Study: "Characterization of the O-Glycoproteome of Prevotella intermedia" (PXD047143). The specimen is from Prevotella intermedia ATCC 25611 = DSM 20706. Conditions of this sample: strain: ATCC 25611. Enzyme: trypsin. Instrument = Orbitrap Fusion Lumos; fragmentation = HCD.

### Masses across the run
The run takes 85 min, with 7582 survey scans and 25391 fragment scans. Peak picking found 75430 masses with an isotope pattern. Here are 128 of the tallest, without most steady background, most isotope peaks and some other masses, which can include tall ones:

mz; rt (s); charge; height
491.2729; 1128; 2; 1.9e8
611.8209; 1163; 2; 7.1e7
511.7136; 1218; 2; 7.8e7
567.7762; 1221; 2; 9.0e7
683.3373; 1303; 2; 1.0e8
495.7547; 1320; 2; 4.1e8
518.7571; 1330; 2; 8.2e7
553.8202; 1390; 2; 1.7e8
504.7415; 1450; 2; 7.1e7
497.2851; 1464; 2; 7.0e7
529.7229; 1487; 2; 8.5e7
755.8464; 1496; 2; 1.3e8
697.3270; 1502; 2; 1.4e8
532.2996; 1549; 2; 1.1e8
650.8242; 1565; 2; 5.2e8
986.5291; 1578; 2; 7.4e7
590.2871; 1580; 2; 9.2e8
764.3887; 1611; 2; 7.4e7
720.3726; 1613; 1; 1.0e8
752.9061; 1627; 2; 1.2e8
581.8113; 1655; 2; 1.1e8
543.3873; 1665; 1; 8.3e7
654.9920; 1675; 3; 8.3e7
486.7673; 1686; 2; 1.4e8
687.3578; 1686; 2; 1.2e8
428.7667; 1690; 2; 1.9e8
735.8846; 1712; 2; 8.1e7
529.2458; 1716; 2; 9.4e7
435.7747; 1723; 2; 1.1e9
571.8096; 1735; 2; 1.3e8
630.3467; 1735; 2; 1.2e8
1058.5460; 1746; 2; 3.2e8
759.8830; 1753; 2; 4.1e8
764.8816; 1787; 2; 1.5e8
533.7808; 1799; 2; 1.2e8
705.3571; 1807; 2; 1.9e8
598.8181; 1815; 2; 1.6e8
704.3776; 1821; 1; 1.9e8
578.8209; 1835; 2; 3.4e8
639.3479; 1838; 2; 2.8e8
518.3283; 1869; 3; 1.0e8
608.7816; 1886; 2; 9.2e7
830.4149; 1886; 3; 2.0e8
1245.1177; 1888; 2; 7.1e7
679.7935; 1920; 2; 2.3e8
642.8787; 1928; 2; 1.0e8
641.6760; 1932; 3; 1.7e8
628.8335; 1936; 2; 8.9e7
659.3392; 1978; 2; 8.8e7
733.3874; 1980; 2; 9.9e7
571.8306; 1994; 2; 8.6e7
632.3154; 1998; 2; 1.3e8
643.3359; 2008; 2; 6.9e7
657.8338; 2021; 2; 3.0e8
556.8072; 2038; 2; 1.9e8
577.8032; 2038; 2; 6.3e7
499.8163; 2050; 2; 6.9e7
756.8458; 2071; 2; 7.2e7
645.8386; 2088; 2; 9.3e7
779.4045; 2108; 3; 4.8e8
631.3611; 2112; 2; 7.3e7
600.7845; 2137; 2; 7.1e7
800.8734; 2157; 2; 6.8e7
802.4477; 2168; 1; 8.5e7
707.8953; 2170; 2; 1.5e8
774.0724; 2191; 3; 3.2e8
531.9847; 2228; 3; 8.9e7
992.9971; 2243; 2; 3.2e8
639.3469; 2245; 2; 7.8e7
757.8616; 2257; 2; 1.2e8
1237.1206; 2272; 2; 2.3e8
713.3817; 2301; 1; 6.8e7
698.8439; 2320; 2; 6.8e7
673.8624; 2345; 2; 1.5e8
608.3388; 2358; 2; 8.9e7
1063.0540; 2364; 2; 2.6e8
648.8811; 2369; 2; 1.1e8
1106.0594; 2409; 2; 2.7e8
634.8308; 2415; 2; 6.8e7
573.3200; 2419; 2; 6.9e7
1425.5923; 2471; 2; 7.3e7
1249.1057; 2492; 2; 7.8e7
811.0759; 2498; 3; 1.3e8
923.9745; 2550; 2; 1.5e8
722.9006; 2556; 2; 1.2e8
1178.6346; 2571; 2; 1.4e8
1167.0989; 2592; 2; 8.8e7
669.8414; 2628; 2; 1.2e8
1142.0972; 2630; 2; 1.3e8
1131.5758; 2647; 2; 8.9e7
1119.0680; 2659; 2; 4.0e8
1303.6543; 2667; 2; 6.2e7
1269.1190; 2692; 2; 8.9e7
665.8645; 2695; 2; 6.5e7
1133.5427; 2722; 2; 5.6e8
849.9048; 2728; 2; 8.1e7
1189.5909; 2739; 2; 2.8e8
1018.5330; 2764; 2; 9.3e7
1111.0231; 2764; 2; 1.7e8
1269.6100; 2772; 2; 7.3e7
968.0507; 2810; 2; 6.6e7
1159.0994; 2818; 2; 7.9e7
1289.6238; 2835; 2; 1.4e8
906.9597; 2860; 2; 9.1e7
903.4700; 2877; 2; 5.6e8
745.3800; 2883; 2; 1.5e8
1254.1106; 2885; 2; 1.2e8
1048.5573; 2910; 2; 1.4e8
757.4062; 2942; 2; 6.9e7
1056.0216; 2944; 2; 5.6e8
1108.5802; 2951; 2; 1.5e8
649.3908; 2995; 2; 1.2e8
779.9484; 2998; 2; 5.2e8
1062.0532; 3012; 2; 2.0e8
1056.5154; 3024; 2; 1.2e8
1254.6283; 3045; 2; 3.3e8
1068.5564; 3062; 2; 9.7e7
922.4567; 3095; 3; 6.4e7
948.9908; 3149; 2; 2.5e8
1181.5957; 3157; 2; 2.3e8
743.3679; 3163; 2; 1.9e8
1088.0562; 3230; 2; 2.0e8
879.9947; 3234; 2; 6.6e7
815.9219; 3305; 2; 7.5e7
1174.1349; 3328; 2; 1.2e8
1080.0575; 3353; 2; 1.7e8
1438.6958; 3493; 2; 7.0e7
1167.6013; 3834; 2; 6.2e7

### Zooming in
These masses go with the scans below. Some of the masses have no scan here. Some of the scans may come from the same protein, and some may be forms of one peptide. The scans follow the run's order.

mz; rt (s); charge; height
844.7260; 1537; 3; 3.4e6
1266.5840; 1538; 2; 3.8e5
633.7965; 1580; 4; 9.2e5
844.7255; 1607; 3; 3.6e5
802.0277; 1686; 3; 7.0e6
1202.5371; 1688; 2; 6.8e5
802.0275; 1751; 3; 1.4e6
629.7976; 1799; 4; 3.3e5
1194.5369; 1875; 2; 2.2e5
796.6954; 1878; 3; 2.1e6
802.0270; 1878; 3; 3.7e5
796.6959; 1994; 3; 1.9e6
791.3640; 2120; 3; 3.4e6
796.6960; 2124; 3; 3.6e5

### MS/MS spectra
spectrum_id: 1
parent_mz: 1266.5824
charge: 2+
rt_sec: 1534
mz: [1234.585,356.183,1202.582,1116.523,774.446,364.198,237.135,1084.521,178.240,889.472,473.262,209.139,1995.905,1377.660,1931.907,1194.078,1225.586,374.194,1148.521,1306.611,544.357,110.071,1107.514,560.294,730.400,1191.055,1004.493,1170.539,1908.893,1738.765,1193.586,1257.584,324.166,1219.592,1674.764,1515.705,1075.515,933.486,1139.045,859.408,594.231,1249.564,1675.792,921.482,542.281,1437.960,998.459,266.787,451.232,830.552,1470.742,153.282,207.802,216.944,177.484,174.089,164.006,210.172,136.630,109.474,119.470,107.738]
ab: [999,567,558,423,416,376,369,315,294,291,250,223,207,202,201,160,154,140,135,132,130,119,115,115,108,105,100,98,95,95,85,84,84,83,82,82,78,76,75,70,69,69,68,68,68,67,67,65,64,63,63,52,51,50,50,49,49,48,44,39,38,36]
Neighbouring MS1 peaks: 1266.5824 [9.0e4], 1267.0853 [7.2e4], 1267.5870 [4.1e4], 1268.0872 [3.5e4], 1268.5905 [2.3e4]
Sequence: HVHVSGLM(ox)MM(ox)ASNTDDTEQIRK
Match confidence: 35%
Also possible: HVHVSGLMM(ox)M(ox)ASNTDDTEQIRK, probability 30%; HVHVSGLM(ox)M(ox)MASNTDDTEQIRK, probability 30%
Localization is not certain.
From: Pyridoxal phosphate homeostasis protein (CTM46_08025, A0A2D3LL77)
Peak assignments for the first candidate:
110.071  imm. H
209.139  a2
237.135  b2
324.166  internal-HVS
356.183  b3-H2O
374.194  b3
473.262  b4
542.281  b5-H2O
544.357  y4
560.294  b5
730.400  b7
774.446  y6
889.472  y7
1004.493  y8
1116.523  y20-CH4SO^2
1148.521  y20^2
1219.592  y10
1234.585  precursor-CH4SO^2
1257.584  precursor-H2O^2
1377.660  y12
1738.765  y15-CH4SO
1995.905  y18-CH4SO

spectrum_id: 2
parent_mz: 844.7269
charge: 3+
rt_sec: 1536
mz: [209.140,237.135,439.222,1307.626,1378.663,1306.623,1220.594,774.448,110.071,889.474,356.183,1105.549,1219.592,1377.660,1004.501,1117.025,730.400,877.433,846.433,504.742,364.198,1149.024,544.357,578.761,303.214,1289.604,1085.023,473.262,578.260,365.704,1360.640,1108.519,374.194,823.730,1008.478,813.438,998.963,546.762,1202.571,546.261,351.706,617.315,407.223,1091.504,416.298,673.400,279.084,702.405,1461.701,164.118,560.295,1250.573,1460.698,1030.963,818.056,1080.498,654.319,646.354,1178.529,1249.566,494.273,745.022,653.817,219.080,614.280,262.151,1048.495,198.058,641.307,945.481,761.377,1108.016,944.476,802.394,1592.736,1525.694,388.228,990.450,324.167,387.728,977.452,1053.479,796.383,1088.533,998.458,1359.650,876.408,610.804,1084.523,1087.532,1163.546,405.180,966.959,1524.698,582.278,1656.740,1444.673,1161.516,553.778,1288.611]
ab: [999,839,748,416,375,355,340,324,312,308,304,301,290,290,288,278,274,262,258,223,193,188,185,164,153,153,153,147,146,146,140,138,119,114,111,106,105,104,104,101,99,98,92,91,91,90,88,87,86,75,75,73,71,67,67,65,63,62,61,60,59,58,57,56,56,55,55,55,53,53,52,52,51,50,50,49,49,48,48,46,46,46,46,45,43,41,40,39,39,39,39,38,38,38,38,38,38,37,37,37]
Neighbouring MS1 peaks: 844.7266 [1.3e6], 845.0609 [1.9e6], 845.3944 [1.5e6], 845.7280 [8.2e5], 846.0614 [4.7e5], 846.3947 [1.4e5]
Sequence: HVHVSGLM(ox)MM(ox)ASNTDDTEQIRK
Match confidence: 99%
From: Pyridoxal phosphate homeostasis protein (CTM46_08025, A0A2D3LL77)
Peak assignments:
110.071  imm. H
209.140  a2
219.080  internal-M(ox)A
237.135  b2
279.084  internal-M(ox)M
303.214  y2
324.167  internal-HVS
356.183  b3-H2O
365.704  b7^2
374.194  b3
387.728  y6^2
405.180  internal-SGLM(ox)
416.298  y3
439.222  b8^2
473.262  b4
504.742  b9^2
544.357  y4
560.295  b5
578.260  b10^2
578.761  b10^2 iso1
617.315  b6
653.817  y11^2
654.319  y11^2 iso1
673.400  y5
702.405  a7
730.400  b7
774.448  y6
813.438  b8-CH4SO
877.433  b8
889.474  y7
944.476  b9-CH4SO
945.481  b9-CH4SO iso1
1004.501  y8
1008.478  b9
1087.532  y9-H2O
1088.533  y9-H2O iso1
1105.549  y9
1202.571  y10-NH3
1219.592  y10
1220.594  y10 iso1
1288.611  y11-H2O
1289.604  y11-NH3
1306.623  y11
1307.626  y11 iso1
1359.650  y12-H2O
1360.640  y12-NH3
1377.660  y12
1378.663  y12 iso1
1460.698  y13-CH4SO
1461.701  y13-CH4SO iso1
1524.698  y13
1525.694  y13 iso1

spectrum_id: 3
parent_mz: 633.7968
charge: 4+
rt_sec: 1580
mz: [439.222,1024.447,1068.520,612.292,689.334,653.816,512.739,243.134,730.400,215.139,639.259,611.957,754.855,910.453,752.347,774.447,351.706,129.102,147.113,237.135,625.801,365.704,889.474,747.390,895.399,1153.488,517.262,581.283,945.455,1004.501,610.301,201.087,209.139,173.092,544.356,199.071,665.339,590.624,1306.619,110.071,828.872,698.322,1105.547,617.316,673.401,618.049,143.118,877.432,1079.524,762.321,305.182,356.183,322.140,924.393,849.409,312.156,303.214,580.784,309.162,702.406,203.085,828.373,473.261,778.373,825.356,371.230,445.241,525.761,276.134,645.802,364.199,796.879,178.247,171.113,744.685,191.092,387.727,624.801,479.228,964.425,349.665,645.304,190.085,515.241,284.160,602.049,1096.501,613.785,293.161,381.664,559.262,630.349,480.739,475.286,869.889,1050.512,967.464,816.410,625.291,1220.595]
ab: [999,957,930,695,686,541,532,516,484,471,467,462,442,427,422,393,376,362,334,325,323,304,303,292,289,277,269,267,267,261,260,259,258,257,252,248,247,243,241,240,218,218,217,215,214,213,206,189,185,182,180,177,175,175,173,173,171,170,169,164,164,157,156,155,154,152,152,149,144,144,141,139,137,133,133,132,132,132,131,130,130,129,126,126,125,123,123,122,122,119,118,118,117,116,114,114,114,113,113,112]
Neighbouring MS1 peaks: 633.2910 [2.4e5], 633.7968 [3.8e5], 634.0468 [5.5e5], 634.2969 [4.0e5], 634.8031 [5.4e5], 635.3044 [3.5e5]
Same neutral mass as scan 2, at another charge. A modification may sit on another residue here, which would move the fragments between the two sites. Shared peaks include scan 2's y5, y6, y6^2, y7, y8, y9, y11 and y11^2.
Sequence: HVHVSGLM(ox)M(ox)MASNTDDTEQIRK
Match confidence: 98%
From: Pyridoxal phosphate homeostasis protein (CTM46_08025, A0A2D3LL77)
Peak assignments:
110.071  imm. H
129.102  y1-H2O
147.113  y1
209.139  a2
237.135  b2
303.214  y2
309.162  b6^2
356.183  b3-H2O
365.704  b7^2
387.727  y6^2
439.222  b8^2
445.241  y7^2
473.261  b4
512.739  b9^2
544.356  y4
610.301  y10^2
617.316  b6
645.304  y11-NH3^2
645.802  y11-NH3^2 iso1
653.816  y11^2
673.401  y5
689.334  y12^2
702.406  a7
730.400  b7
754.855  y13^2
774.447  y6
828.373  y14^2
828.872  y14^2 iso1
877.432  b8
889.474  y7
1004.501  y8
1105.547  y9
1306.619  y11

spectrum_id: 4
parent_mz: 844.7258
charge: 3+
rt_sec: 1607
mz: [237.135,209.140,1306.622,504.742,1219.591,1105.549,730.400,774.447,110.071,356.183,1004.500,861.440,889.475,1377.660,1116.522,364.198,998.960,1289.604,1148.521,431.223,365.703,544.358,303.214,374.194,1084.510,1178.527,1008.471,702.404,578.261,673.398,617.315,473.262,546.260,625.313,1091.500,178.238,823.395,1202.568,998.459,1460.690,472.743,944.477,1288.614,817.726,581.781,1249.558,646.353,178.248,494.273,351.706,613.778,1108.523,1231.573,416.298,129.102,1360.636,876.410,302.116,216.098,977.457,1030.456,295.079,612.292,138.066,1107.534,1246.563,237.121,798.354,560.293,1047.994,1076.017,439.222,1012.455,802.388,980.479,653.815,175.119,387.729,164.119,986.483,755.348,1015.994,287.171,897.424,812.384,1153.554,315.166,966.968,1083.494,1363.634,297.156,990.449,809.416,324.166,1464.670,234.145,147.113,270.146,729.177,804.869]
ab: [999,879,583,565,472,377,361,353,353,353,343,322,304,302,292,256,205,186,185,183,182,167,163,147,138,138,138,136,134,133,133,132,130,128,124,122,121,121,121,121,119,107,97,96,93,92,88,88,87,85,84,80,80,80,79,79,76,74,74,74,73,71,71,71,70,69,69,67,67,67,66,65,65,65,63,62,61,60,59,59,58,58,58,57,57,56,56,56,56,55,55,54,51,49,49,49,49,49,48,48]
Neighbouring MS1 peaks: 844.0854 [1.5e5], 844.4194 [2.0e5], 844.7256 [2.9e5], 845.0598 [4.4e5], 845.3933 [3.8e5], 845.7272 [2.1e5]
The same neutral mass as scan 3, in a different charge state and at about the same time. A modification may sit on another residue here, which would move the fragments between the two sites. Recurring here: scan 3's y5, y6, y6^2, y7, y8, y9, y11 and y11^2.
Sequence: HVHVSGLMM(ox)M(ox)ASNTDDTEQIRK
Match confidence: 95%
From: Pyridoxal phosphate homeostasis protein (CTM46_08025, A0A2D3LL77)
Peak assignments:
110.071  imm. H
129.102  y1-H2O
147.113  y1
209.140  a2
216.098  internal-NT
237.135  b2
295.079  internal-M(ox)M(ox)
303.214  y2
324.166  internal-HVS
356.183  b3-H2O
365.703  b7^2
374.194  b3
387.729  y6^2
416.298  y3
431.223  b8^2
473.262  b4
504.742  b9^2
544.358  y4
560.293  b5
578.261  b10^2
613.778  b11^2
617.315  b6
653.815  y11^2
673.398  y5
702.404  a7
730.400  b7
774.447  y6
823.395  precursor-CH4SO^3
861.440  b8
889.475  y7
944.477  b9-CH4SO
980.479  a9
986.483  y8-H2O
998.459  y18-CH4SO^2
998.960  y18-CH4SO^2 iso1
1004.500  y8
1008.471  b9
1030.456  y18^2
1105.549  y9
1116.522  y20-CH4SO^2
1148.521  y20^2
1202.568  y10-NH3
1219.591  y10
1288.614  y11-H2O
1289.604  y11-NH3
1306.622  y11
1360.636  y12-NH3
1377.660  y12
1460.690  y13-CH4SO
1464.670  b14-CH4SO
Likely co-fragmented peptide: LNTDYADVADC(cam)PHAK/2 at m/z 845.38, with y5 612.292, y7 798.354, y8 897.424, y9 1012.455, y10 1083.494

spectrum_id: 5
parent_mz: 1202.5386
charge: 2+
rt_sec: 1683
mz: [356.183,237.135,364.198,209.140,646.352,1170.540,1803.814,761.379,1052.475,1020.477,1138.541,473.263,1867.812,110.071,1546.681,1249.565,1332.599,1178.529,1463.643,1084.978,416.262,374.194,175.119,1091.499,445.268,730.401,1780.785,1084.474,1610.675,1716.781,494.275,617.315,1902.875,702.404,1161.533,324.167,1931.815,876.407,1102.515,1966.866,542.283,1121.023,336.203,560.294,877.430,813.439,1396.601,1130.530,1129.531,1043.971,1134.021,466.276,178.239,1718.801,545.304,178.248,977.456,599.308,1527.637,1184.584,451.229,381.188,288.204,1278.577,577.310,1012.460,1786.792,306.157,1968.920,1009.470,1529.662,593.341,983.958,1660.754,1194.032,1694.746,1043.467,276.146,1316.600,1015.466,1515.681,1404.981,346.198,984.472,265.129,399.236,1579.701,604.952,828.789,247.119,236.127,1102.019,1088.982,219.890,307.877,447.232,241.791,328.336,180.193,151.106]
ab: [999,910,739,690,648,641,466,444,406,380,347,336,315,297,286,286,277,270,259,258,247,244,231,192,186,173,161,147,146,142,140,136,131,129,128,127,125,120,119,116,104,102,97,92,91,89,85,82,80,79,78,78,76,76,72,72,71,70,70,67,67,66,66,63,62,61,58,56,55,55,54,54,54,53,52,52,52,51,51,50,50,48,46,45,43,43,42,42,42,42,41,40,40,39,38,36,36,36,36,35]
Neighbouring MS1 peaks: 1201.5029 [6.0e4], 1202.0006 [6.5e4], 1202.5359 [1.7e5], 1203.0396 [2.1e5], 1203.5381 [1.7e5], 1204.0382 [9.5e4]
Relative to scan 4, the neutral mass is about 128.09 Da lighter. Recurring here: that scan's b2, b3, b4, b5, b6 and b7. Moved by the same mass: scan 4's y2 to 175.119 (y1 here), y3 to 288.204 (y2 here), y4 to 416.262 (y3 here), y5 to 545.304 (y4 here), y6 to 646.352 (y5 here).
Sequence: HVHVSGLM(ox)MM(ox)ASNTDDTEQIR
Match confidence: 95%
From: Pyridoxal phosphate homeostasis protein (CTM46_08025, A0A2D3LL77)
Peak assignments:
110.071  imm. H
175.119  y1
209.140  a2
237.135  b2
288.204  y2
306.157  internal-HVS-H2O
324.167  internal-HVS
336.203  internal-VHV
346.198  a3
356.183  b3-H2O
374.194  b3
381.188  internal-HVSG
399.236  y3-NH3
416.262  y3
445.268  a4
473.263  b4
542.283  b5-H2O
545.304  y4
560.294  b5
599.308  b6-H2O
617.315  b6
646.352  y5
702.404  a7
730.401  b7
761.379  y6
813.439  b8-CH4SO
876.407  y7
877.430  b8
977.456  y8
1052.475  y19-CH4SO^2
1084.474  y19^2
1084.978  y19^2 iso1
1091.499  y9
1170.540  precursor-CH4SO^2
1178.529  y10
1194.032  precursor-NH3^2
1249.565  y11
1332.599  y12-CH4SO
1396.601  y12
1463.643  y13-CH4SO
1527.637  y13
1579.701  b15-CH4SO
1610.675  y14-CH4SO
1780.785  y16-CH4SO
1867.812  y17-CH4SO
1931.815  y17

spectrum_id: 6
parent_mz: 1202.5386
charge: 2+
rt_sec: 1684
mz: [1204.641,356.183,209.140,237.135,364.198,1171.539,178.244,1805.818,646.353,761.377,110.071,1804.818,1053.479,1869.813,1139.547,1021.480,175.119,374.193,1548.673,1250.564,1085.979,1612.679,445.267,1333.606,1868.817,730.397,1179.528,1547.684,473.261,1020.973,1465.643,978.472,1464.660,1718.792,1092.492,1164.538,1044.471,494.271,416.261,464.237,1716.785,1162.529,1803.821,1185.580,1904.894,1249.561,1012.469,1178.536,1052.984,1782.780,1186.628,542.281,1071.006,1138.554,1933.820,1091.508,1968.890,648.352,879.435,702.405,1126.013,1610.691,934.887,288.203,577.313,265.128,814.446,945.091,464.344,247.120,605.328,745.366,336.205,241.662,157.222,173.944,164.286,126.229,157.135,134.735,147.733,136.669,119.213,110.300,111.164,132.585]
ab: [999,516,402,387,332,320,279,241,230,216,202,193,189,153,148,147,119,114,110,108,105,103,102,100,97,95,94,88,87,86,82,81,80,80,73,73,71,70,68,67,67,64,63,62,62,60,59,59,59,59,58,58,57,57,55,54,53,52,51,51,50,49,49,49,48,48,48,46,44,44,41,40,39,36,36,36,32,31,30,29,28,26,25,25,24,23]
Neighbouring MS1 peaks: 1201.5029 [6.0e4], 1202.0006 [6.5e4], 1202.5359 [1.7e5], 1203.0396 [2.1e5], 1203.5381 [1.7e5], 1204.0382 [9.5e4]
Sequence: HVHVSGLMM(ox)M(ox)ASNTDDTEQIR
Match confidence: 40%
Also possible: HVHVSGLM(ox)MM(ox)ASNTDDTEQIR, probability 30%; HVHVSGLM(ox)M(ox)MASNTDDTEQIR, probability 25%
Localization is not certain.
From: Pyridoxal phosphate homeostasis protein (CTM46_08025, A0A2D3LL77)
Peak assignments for the first candidate:
110.071  imm. H
175.119  y1
209.140  a2
237.135  b2
288.203  y2
336.205  internal-VHV
356.183  b3-H2O
374.193  b3
416.261  y3
445.267  a4
473.261  b4
542.281  b5-H2O
646.353  y5
702.405  a7
730.397  b7
761.377  y6
1091.508  b10-CH4SO
1178.536  y10
1249.561  y11

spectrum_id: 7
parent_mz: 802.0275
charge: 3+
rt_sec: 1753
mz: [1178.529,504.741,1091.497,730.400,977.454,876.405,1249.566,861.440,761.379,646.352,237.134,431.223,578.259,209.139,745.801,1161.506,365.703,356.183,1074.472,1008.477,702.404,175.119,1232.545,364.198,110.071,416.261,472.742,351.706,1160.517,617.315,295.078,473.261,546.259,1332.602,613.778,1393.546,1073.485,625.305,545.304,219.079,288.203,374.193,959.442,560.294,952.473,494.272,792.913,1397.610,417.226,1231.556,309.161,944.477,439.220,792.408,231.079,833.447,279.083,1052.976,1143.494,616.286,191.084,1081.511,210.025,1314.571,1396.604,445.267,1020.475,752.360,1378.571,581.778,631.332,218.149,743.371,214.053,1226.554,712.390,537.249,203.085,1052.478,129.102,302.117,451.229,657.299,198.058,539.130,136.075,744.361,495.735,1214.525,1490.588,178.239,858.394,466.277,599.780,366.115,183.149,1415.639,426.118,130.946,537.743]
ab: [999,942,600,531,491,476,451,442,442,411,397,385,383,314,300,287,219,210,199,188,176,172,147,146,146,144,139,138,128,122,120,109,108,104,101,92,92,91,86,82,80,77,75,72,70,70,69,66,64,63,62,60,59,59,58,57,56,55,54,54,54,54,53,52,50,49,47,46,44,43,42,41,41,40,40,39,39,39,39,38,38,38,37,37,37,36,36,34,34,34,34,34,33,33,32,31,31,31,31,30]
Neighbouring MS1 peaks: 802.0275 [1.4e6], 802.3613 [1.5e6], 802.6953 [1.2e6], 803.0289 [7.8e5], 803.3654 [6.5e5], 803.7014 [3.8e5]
Same neutral mass as scan 5, in a different charge state. A modification may sit on another residue here, which would move the fragments between the two sites. Shared peaks include that scan's y5, y6, y7, y8, y9, y10, y11 and y12.
Sequence: HVHVSGLMM(ox)M(ox)ASNTDDTEQIR
Match confidence: 95%
From: Pyridoxal phosphate homeostasis protein (CTM46_08025, A0A2D3LL77)
Peak assignments:
110.071  imm. H
175.119  y1
191.084  internal-M(ox)A-CO
209.139  a2
219.079  internal-M(ox)A
237.134  b2
279.083  internal-MM(ox)
288.203  y2
295.078  internal-M(ox)M(ox)
309.161  b6^2
356.183  b3-H2O
365.703  b7^2
366.115  internal-M(ox)M(ox)A
374.193  b3
416.261  y3
426.118  internal-MM(ox)M(ox)
431.223  b8^2
445.267  a4
473.261  b4
495.735  b9-H2O^2
504.741  b9^2
537.249  y9-H2O^2
537.743  y9-NH3^2
545.304  y4
560.294  b5
578.259  b10^2
613.778  b11^2
616.286  y11-H2O^2
617.315  b6
646.352  y5
657.299  b12^2
702.404  a7
712.390  b7-H2O
730.400  b7
743.371  y6-H2O
761.379  y6
833.447  a8
858.394  y7-H2O
861.440  b8
876.405  y7
944.477  b9-CH4SO
959.442  y8-H2O
977.454  y8
1008.477  b9
1073.485  y9-H2O
1074.472  y9-NH3
1091.497  y9
1160.517  y10-H2O
1161.506  y10-NH3
1178.529  y10
1226.554  b11
1231.556  y11-H2O
1232.545  y11-NH3
1249.566  y11
1332.602  y12-CH4SO
1396.604  y12
1397.610  y12 iso1

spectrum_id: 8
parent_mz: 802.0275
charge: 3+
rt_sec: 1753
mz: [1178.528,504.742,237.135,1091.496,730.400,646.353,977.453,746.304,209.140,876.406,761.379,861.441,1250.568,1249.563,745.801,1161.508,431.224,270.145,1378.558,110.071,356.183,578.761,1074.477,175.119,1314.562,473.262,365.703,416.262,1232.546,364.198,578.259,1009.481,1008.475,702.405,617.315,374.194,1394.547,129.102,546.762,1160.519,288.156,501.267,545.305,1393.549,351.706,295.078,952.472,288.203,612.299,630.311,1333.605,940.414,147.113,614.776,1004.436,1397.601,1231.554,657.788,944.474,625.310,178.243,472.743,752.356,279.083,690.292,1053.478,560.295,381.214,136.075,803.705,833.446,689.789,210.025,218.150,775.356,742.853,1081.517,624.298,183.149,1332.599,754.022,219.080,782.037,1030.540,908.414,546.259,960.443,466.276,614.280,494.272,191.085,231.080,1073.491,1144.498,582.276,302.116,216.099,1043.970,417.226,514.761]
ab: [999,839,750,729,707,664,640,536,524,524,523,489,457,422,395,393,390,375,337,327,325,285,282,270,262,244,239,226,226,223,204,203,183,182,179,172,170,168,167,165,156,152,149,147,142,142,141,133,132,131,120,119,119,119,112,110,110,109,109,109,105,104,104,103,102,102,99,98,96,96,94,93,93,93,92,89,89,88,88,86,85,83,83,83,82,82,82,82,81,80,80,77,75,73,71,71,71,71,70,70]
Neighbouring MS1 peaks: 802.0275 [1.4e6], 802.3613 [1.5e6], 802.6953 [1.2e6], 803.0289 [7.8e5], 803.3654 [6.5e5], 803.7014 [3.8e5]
The same precursor as scan 7 and at about the same time. The peaks in common include scan 7's y4, y5, y6, y7, y8, y9, y10 and y11.
Sequence: HVHVSGLMM(ox)M(ox)ASNTDDTEQIR
Match confidence: 99%
From: Pyridoxal phosphate homeostasis protein (CTM46_08025, A0A2D3LL77)
Peak assignments:
110.071  imm. H
175.119  y1
191.085  internal-M(ox)A-CO
209.140  a2
216.099  internal-NT
219.080  internal-M(ox)A
237.135  b2
279.083  internal-MM(ox)
288.203  y2
295.078  internal-M(ox)M(ox)
356.183  b3-H2O
365.703  b7^2
374.194  b3
416.262  y3
431.224  b8^2
473.262  b4
504.742  b9^2
545.305  y4
560.295  b5
578.259  b10^2
578.761  b10^2 iso1
617.315  b6
646.353  y5
690.292  y12-NH3^2
702.405  a7
730.400  b7
761.379  y6
833.446  a8
861.441  b8
876.406  y7
944.474  b9-CH4SO
977.453  y8
1008.475  b9
1009.481  b9 iso1
1073.491  y9-H2O
1074.477  y9-NH3
1091.496  y9
1160.519  y10-H2O
1161.508  y10-NH3
1178.528  y10
1231.554  y11-H2O
1232.546  y11-NH3
1249.563  y11
1250.568  y11 iso1
1332.599  y12-CH4SO
1333.605  y12-CH4SO iso1

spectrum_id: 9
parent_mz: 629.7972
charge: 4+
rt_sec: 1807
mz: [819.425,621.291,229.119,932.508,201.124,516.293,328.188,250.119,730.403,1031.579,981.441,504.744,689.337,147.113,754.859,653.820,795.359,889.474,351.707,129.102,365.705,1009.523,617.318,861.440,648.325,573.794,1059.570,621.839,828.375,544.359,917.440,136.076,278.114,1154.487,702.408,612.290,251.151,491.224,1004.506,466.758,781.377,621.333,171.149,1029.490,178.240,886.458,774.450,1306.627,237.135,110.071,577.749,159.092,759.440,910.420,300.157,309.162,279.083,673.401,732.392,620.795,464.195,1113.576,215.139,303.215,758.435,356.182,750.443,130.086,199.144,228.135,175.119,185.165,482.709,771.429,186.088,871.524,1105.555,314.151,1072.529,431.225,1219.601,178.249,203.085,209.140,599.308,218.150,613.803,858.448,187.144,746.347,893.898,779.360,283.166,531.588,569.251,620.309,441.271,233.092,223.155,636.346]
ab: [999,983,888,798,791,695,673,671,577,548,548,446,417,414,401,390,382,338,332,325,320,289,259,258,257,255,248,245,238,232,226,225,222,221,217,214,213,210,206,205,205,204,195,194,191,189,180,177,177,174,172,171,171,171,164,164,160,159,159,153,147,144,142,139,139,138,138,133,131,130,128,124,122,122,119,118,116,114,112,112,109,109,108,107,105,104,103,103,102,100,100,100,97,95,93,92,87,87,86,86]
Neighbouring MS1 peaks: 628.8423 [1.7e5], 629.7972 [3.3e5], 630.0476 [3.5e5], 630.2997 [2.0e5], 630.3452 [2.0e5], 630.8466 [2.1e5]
Against scan 4, this peptide measures about 16.00 Da lighter. Recurring here: that scan's y5, y6, y7, y8, y9, y10, y11 and y11^2.
Sequence: HVHVSGLMM(ox)MASNTDDTEQIRK
Match confidence: 99%
From: Pyridoxal phosphate homeostasis protein (CTM46_08025, A0A2D3LL77)
Peak assignments:
110.071  imm. H
129.102  y1-H2O
130.086  y1-NH3
147.113  y1
209.140  a2
237.135  b2
300.157  b6-H2O^2
303.215  y2
309.162  b6^2
356.182  b3-H2O
365.705  b7^2
431.225  b8^2
504.744  b9^2
544.359  y4
599.308  b6-H2O
613.803  precursor-CH4SO^4
617.318  b6
653.820  y11^2
673.401  y5
689.337  y12^2
702.408  a7
730.403  b7
746.347  y13-NH3^2
754.859  y13^2
774.450  y6
828.375  y14^2
861.440  b8
889.474  y7
893.898  y15^2
1004.506  y8
1105.555  y9
1219.601  y10
1306.627  y11

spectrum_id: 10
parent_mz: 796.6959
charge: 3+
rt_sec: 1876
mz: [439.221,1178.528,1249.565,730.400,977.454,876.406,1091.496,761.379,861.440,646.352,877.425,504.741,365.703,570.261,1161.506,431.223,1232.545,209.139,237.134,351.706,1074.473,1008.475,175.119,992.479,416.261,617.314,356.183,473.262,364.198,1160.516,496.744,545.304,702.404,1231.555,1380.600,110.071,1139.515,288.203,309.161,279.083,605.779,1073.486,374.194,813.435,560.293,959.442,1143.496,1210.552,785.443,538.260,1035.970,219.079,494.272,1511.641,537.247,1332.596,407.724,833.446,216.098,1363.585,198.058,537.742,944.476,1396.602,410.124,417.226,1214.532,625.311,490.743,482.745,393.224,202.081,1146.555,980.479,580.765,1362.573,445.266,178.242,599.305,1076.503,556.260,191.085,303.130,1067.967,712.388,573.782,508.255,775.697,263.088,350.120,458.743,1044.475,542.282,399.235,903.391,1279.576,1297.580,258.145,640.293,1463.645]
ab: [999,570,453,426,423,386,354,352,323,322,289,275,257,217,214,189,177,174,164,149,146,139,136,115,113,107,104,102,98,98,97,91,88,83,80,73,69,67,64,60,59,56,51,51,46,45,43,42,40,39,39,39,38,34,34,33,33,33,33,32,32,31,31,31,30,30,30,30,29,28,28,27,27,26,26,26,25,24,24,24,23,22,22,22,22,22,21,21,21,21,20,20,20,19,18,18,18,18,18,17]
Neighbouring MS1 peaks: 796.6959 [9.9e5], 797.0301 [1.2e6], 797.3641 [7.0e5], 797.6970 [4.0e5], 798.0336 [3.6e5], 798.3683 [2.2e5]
Relative to scan 7, the neutral mass is about 15.99 Da lighter. Shared peaks include scan 7's y4, y5, y6, y7, y8, y9, y10 and y11. Moved by the same mass, divided by the ion's charge: that scan's b10^2 to 570.261, b11 to 1210.552, b11^2 to 605.779, y12 to 1380.600.
Sequence: HVHVSGLM(ox)MMASNTDDTEQIR
Match confidence: 85%
Also possible: HVHVSGLMM(ox)MASNTDDTEQIR, probability 15%
Localization is not certain.
From: Pyridoxal phosphate homeostasis protein (CTM46_08025, A0A2D3LL77)
Peak assignments for the first candidate:
110.071  imm. H
175.119  y1
202.081  internal-SN
209.139  a2
216.098  internal-NT
237.134  b2
258.145  internal-SGL
263.088  internal-MM
279.083  internal-M(ox)M
288.203  y2
303.130  internal-SNT
309.161  b6^2
356.183  b3-H2O
365.703  b7^2
374.194  b3
399.235  y3-NH3
410.124  internal-M(ox)MM
416.261  y3
439.221  b8^2
445.266  a4
473.262  b4
504.741  b9^2
537.247  y9-H2O^2
537.742  y9-NH3^2
542.282  b5-H2O
545.304  y4
560.293  b5
570.261  b10^2
580.765  y10-H2O^2
599.305  b6-H2O
605.779  b11^2
617.314  b6
640.293  b12-H2O^2
646.352  y5
702.404  a7
712.388  b7-H2O
730.400  b7
761.379  y6
813.435  b8-CH4SO
876.406  y7
944.476  b9-CH4SO
959.442  y8-H2O
977.454  y8
980.479  a9
1008.475  b9
1067.967  y19-NH3^2
1073.486  y9-H2O
1074.473  y9-NH3
1091.496  y9
1139.515  b10
1146.555  b11-CH4SO
1160.516  y10-H2O
1161.506  y10-NH3
1178.528  y10
1210.552  b11
1231.555  y11-H2O
1232.545  y11-NH3
1249.565  y11
1279.576  b12-H2O
1297.580  b12
1363.585  y12-NH3
1380.600  y12
1511.641  y13

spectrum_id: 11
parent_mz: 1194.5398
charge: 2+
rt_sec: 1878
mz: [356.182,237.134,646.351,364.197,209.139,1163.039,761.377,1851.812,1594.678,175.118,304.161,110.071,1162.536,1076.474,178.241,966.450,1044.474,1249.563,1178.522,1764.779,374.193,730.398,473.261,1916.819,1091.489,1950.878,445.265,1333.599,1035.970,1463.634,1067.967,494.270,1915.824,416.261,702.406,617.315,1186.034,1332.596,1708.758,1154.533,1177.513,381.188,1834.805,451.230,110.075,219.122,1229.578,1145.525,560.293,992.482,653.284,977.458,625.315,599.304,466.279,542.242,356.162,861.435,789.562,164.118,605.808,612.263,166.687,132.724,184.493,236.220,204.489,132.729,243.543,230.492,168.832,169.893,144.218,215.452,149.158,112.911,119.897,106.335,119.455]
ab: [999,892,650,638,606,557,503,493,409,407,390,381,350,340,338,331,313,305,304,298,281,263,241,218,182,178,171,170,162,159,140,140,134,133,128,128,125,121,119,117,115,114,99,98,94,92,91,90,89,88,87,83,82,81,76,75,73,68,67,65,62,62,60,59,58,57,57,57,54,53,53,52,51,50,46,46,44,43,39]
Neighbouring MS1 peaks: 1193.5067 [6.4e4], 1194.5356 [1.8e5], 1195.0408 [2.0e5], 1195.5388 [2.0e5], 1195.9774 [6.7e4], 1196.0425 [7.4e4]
Same neutral mass as scan 10, at another charge and at about the same time. A modification may sit on another residue here, which would move the fragments between the two sites. The peaks in common include scan 10's y1, y3, y5, y6, y8, y9, y10 and y11.
Sequence: HVHVSGLMMM(ox)ASNTDDTEQIR
Match confidence: 85%
Also possible: HVHVSGLMM(ox)MASNTDDTEQIR, probability 15%
Localization is not certain.
From: Pyridoxal phosphate homeostasis protein (CTM46_08025, A0A2D3LL77)
Peak assignments for the first candidate:
110.071  imm. H
175.118  y1
209.139  a2
219.122  b2-H2O
237.134  b2
356.182  b3-H2O
374.193  b3
381.188  internal-HVSG
416.261  y3
445.265  a4
473.261  b4
560.293  b5
599.304  b6-H2O
617.315  b6
646.351  y5
702.406  a7
730.398  b7
761.377  y6
861.435  b8
977.458  y8
992.482  b9
1044.474  y19-CH4SO^2
1067.967  y19-NH3^2
1076.474  y19^2
1091.489  y9
1162.536  precursor-CH4SO^2
1163.039  precursor-CH4SO^2 iso1
1178.522  y10
1186.034  precursor-NH3^2
1249.563  y11
1332.596  y12-CH4SO
1333.599  y12-CH4SO iso1
1463.634  y13-CH4SO
1594.678  y14-CH4SO
1764.779  y16-CH4SO
1851.812  y17-CH4SO
1915.824  y17
1916.819  y17 iso1
1950.878  y18-CH4SO

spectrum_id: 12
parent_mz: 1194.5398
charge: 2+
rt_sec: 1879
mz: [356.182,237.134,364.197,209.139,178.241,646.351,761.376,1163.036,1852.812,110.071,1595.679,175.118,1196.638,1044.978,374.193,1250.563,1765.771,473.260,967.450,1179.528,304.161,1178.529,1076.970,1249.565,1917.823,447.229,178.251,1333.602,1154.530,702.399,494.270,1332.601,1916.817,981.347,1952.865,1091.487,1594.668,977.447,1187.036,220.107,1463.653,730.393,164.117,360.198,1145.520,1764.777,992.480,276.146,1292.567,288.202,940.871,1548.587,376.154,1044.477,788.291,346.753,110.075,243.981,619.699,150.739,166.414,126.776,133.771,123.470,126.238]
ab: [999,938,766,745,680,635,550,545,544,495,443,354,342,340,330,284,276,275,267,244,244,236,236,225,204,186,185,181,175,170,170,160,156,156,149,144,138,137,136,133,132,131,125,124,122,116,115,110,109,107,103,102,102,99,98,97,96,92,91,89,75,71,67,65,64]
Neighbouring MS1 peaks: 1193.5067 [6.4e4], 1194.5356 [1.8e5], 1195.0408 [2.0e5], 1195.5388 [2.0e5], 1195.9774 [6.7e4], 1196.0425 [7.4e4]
The same precursor as scan 11 and at about the same time. Shared peaks include that scan's b9, y1, y5, y6, y8, y9, y10 and y11.
Sequence: HVHVSGLMMM(ox)ASNTDDTEQIR
Match confidence: 80%
Also possible: HVHVSGLMM(ox)MASNTDDTEQIR, probability 10%; HVHVSGLM(ox)MMASNTDDTEQIR, probability 5%
Localization is not certain.
From: Pyridoxal phosphate homeostasis protein (CTM46_08025, A0A2D3LL77)
Peak assignments for the first candidate:
110.071  imm. H
175.118  y1
209.139  a2
237.134  b2
288.202  y2
356.182  b3-H2O
374.193  b3
473.260  b4
646.351  y5
702.399  a7
730.393  b7
761.376  y6
977.447  y8
992.480  b9
1091.487  y9
1178.529  y10
1179.528  y10 iso1
1249.565  y11
1250.563  y11 iso1
1332.601  y12-CH4SO
1333.602  y12-CH4SO iso1
1594.668  y14-CH4SO
1764.777  y16-CH4SO

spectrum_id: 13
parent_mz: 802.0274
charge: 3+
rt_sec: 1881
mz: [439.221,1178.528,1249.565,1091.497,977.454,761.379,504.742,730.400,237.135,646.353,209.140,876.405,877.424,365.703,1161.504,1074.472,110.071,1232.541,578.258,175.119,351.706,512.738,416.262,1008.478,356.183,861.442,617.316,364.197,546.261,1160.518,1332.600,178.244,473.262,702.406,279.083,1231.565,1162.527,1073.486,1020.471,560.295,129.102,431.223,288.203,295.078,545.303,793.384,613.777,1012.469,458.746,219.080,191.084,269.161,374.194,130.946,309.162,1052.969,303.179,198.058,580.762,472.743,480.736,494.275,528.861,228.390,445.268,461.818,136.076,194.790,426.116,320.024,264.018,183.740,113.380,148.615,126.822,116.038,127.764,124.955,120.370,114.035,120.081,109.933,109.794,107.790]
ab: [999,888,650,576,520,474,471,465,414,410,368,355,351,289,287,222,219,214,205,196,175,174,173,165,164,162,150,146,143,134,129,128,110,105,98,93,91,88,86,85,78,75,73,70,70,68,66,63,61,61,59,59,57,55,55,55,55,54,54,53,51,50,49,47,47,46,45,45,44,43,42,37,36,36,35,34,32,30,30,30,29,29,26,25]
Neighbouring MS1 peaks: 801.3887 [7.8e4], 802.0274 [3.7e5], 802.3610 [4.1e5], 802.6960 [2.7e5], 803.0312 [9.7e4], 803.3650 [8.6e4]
Same precursor as scan 7, but 2 min later. Shared peaks include scan 7's y4, y5, y6, y7, y8, y9, y10 and y11.
Sequence: HVHVSGLMM(ox)M(ox)ASNTDDTEQIR
Match confidence: 50%
Also possible: HVHVSGLM(ox)MM(ox)ASNTDDTEQIR, probability 45%
Localization is not certain.
From: Pyridoxal phosphate homeostasis protein (CTM46_08025, A0A2D3LL77)
Peak assignments for the first candidate:
110.071  imm. H
175.119  y1
191.084  internal-M(ox)A-CO
209.140  a2
219.080  internal-M(ox)A
237.135  b2
279.083  internal-MM(ox)
288.203  y2
295.078  internal-M(ox)M(ox)
309.162  b6^2
356.183  b3-H2O
365.703  b7^2
374.194  b3
416.262  y3
426.116  internal-MM(ox)M(ox)
431.223  b8^2
445.268  a4
473.262  b4
504.742  b9^2
545.303  y4
560.295  b5
578.258  b10^2
580.762  y10-H2O^2
613.777  b11^2
617.316  b6
646.353  y5
702.406  a7
730.400  b7
761.379  y6
861.442  b8
876.405  y7
977.454  y8
1008.478  b9
1073.486  y9-H2O
1074.472  y9-NH3
1091.497  y9
1160.518  y10-H2O
1161.504  y10-NH3
1178.528  y10
1231.565  y11-H2O
1232.541  y11-NH3
1249.565  y11
1332.600  y12-CH4SO

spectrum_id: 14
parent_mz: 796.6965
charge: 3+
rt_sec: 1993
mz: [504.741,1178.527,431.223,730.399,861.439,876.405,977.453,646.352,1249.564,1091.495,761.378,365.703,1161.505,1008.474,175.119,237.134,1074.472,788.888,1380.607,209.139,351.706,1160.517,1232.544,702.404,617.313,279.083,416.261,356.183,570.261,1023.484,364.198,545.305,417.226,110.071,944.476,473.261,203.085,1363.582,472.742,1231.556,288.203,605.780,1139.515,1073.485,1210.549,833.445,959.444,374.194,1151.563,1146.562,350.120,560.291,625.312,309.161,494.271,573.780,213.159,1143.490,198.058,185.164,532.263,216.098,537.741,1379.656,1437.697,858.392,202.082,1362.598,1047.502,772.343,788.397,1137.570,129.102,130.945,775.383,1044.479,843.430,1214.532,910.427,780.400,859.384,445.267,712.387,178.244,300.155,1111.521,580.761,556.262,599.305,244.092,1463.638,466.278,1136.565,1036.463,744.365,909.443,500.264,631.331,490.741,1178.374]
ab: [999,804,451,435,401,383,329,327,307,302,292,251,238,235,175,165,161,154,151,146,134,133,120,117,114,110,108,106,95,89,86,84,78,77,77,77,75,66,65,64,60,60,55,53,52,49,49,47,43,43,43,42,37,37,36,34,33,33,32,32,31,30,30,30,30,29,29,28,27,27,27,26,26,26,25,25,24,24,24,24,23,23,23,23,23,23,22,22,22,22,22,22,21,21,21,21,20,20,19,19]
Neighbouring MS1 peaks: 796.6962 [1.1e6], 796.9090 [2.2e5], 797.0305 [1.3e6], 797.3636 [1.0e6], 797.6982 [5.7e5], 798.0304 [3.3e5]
The same precursor as scan 10, but 2 min later. A modification may sit on another residue here, which would move the fragments between the two sites. Recurring here: that scan's y5, y6, y7, y8, y9, y10, y11 and y12.
Sequence: HVHVSGLMM(ox)MASNTDDTEQIR
Match confidence: 99%
From: Pyridoxal phosphate homeostasis protein (CTM46_08025, A0A2D3LL77)
Peak assignments:
110.071  imm. H
175.119  y1
202.082  internal-SN
203.085  internal-MA
209.139  a2
216.098  internal-NT
237.134  b2
279.083  internal-MM(ox)
288.203  y2
300.155  b6-H2O^2
309.161  b6^2
350.120  internal-M(ox)MA
356.183  b3-H2O
365.703  b7^2
374.194  b3
416.261  y3
431.223  b8^2
445.267  a4
473.261  b4
504.741  b9^2
537.741  y9-NH3^2
545.305  y4
560.291  b5
570.261  b10^2
580.761  y10-H2O^2
599.305  b6-H2O
605.780  b11^2
617.313  b6
646.352  y5
702.404  a7
712.387  b7-H2O
730.399  b7
761.378  y6
833.445  a8
843.430  b8-H2O
858.392  y7-H2O
859.384  y7-NH3
861.439  b8
876.405  y7
944.476  b9-CH4SO
959.444  y8-H2O
977.453  y8
1008.474  b9
1073.485  y9-H2O
1074.472  y9-NH3
1091.495  y9
1111.521  a10
1139.515  b10
1160.517  y10-H2O
1161.505  y10-NH3
1178.527  y10
1210.549  b11
1231.556  y11-H2O
1232.544  y11-NH3
1249.564  y11
1362.598  y12-H2O
1363.582  y12-NH3
1380.607  y12
1463.638  y13-CH4SO

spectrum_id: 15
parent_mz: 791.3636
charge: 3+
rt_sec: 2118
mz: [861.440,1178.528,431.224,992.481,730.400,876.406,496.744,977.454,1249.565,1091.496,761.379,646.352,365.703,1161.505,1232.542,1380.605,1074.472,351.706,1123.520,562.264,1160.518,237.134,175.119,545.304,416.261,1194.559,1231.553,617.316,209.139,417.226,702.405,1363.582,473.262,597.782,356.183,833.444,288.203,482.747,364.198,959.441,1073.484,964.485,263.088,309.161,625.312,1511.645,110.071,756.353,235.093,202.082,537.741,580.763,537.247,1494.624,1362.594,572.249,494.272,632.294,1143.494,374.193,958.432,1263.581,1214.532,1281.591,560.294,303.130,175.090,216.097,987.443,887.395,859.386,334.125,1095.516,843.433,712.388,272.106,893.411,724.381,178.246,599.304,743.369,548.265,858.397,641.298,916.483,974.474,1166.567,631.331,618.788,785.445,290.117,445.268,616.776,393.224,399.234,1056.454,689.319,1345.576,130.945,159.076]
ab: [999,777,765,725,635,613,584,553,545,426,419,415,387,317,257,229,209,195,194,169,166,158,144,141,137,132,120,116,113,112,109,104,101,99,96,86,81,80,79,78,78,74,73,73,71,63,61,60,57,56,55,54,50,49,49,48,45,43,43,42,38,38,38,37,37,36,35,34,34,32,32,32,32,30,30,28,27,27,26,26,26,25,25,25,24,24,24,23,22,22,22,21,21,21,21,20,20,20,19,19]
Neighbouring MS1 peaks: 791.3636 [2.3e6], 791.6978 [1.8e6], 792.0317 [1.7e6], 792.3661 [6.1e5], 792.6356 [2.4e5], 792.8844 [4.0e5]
Relative to scan 11, the neutral mass is about 16.00 Da lighter. The peaks in common include scan 11's y1, y3, y5, y6, y8, y9, y10 and y11.
Sequence: HVHVSGLMMMASNTDDTEQIR
Match confidence: 99%
From: Pyridoxal phosphate homeostasis protein (CTM46_08025, A0A2D3LL77)
Peak assignments:
110.071  imm. H
159.076  internal-AS
175.119  y1
202.082  internal-SN
209.139  a2
216.097  internal-NT
235.093  internal-MM-CO
237.134  b2
263.088  internal-MM
272.106  internal-MAS-H2O
288.203  y2
290.117  internal-MAS
303.130  internal-SNT
309.161  b6^2
334.125  internal-MMA
356.183  b3-H2O
365.703  b7^2
374.193  b3
399.234  y3-NH3
416.261  y3
431.224  b8^2
445.268  a4
473.262  b4
496.744  b9^2
537.247  y9-H2O^2
537.741  y9-NH3^2
545.304  y4
560.294  b5
562.264  b10^2
580.763  y10-H2O^2
597.782  b11^2
599.304  b6-H2O
616.776  y11-NH3^2
617.316  b6
632.294  b12-H2O^2
641.298  b12^2
646.352  y5
689.319  b13-H2O^2
702.405  a7
712.388  b7-H2O
730.400  b7
743.369  y6-H2O
761.379  y6
833.444  a8
843.433  b8-H2O
858.397  y7-H2O
859.386  y7-NH3
861.440  b8
876.406  y7
959.441  y8-H2O
964.485  a9
974.474  b9-H2O
977.454  y8
992.481  b9
1073.484  y9-H2O
1074.472  y9-NH3
1091.496  y9
1123.520  b10
1160.518  y10-H2O
1161.505  y10-NH3
1166.567  a11
1178.528  y10
1194.559  b11
1231.553  y11-H2O
1232.542  y11-NH3
1249.565  y11
1263.581  b12-H2O
1281.591  b12
1362.594  y12-H2O
1363.582  y12-NH3
1380.605  y12
1494.624  y13-NH3
1511.645  y13

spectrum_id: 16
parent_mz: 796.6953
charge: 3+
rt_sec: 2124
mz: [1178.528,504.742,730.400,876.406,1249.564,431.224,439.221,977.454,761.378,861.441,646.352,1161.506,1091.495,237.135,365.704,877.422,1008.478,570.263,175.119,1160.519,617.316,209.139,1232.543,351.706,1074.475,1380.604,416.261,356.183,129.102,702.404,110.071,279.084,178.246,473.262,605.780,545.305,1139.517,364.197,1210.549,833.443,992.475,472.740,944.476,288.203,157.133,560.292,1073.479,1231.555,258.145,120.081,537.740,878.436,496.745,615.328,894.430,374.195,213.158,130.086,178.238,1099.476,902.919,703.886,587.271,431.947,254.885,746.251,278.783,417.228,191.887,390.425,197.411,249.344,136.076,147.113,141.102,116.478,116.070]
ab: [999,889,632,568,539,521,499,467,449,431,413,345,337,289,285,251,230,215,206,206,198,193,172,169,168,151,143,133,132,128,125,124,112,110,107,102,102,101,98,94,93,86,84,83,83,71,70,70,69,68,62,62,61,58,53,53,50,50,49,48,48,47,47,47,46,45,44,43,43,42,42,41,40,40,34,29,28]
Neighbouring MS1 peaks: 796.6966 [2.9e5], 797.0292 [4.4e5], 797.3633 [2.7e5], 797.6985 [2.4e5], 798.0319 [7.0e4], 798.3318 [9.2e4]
Same neutral mass as scan 11, in a different charge state, but 4 min later. A modification may sit on another residue here, which would move the fragments between the two sites. Shared peaks include that scan's y1, y3, y5, y6, y8, y9, y10 and y11.
Sequence: HVHVSGLMM(ox)MASNTDDTEQIR
Match confidence: 60%
Also possible: HVHVSGLM(ox)MMASNTDDTEQIR, probability 40%
Localization is not certain.
From: Pyridoxal phosphate homeostasis protein (CTM46_08025, A0A2D3LL77)
Peak assignments for the first candidate:
110.071  imm. H
175.119  y1
209.139  a2
237.135  b2
258.145  internal-SGL
279.084  internal-MM(ox)
288.203  y2
356.183  b3-H2O
365.704  b7^2
374.195  b3
416.261  y3
431.224  b8^2
473.262  b4
504.742  b9^2
537.740  y9-NH3^2
545.305  y4
560.292  b5
570.263  b10^2
605.780  b11^2
617.316  b6
646.352  y5
702.404  a7
730.400  b7
761.378  y6
833.443  a8
861.441  b8
876.406  y7
944.476  b9-CH4SO
977.454  y8
1008.478  b9
1073.479  y9-H2O
1074.475  y9-NH3
1091.495  y9
1139.517  b10
1160.519  y10-H2O
1161.506  y10-NH3
1178.528  y10
1210.549  b11
1231.555  y11-H2O
1232.543  y11-NH3
1249.564  y11
1380.604  y12

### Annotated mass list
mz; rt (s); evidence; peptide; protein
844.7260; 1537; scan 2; HVHVSGLM(ox)MM(ox)ASNTDDTEQIRK; Pyridoxal phosphate homeostasis protein (A0A2D3LL77)
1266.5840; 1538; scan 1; HVHVSGLM(ox)MM(ox)ASNTDDTEQIRK (site uncertain); Pyridoxal phosphate homeostasis protein (A0A2D3LL77)
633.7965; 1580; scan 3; HVHVSGLM(ox)M(ox)MASNTDDTEQIRK; Pyridoxal phosphate homeostasis protein (A0A2D3LL77)
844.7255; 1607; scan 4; HVHVSGLMM(ox)M(ox)ASNTDDTEQIRK; Pyridoxal phosphate homeostasis protein (A0A2D3LL77)
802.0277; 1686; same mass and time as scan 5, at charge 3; HVHVSGLM(ox)MM(ox)ASNTDDTEQIR; Pyridoxal phosphate homeostasis protein (A0A2D3LL77)
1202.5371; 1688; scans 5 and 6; HVHVSGLM(ox)MM(ox)ASNTDDTEQIR; Pyridoxal phosphate homeostasis protein (A0A2D3LL77)
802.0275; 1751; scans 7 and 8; HVHVSGLMM(ox)M(ox)ASNTDDTEQIR; Pyridoxal phosphate homeostasis protein (A0A2D3LL77)
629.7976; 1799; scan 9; HVHVSGLMM(ox)MASNTDDTEQIRK; Pyridoxal phosphate homeostasis protein (A0A2D3LL77)
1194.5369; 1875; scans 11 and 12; HVHVSGLMMM(ox)ASNTDDTEQIR (site uncertain); Pyridoxal phosphate homeostasis protein (A0A2D3LL77)
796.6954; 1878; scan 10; HVHVSGLM(ox)MMASNTDDTEQIR (site uncertain); Pyridoxal phosphate homeostasis protein (A0A2D3LL77)
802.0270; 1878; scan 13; HVHVSGLMM(ox)M(ox)ASNTDDTEQIR (site uncertain); Pyridoxal phosphate homeostasis protein (A0A2D3LL77)
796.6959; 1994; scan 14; HVHVSGLMM(ox)MASNTDDTEQIR; Pyridoxal phosphate homeostasis protein (A0A2D3LL77)
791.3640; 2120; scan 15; HVHVSGLMMMASNTDDTEQIR; Pyridoxal phosphate homeostasis protein (A0A2D3LL77)
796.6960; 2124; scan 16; HVHVSGLMM(ox)MASNTDDTEQIR (site uncertain); Pyridoxal phosphate homeostasis protein (A0A2D3LL77)

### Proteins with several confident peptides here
- Scans 1, 2, 3, 4, 5, 6, 7, 8, 9, 10, 11, 12, 13, 14, 15 and 16: 2 peptides of Pyridoxal phosphate homeostasis protein (CTM46_08025, A0A2D3LL77). These scans cover residues 145-166 of its 223 residues.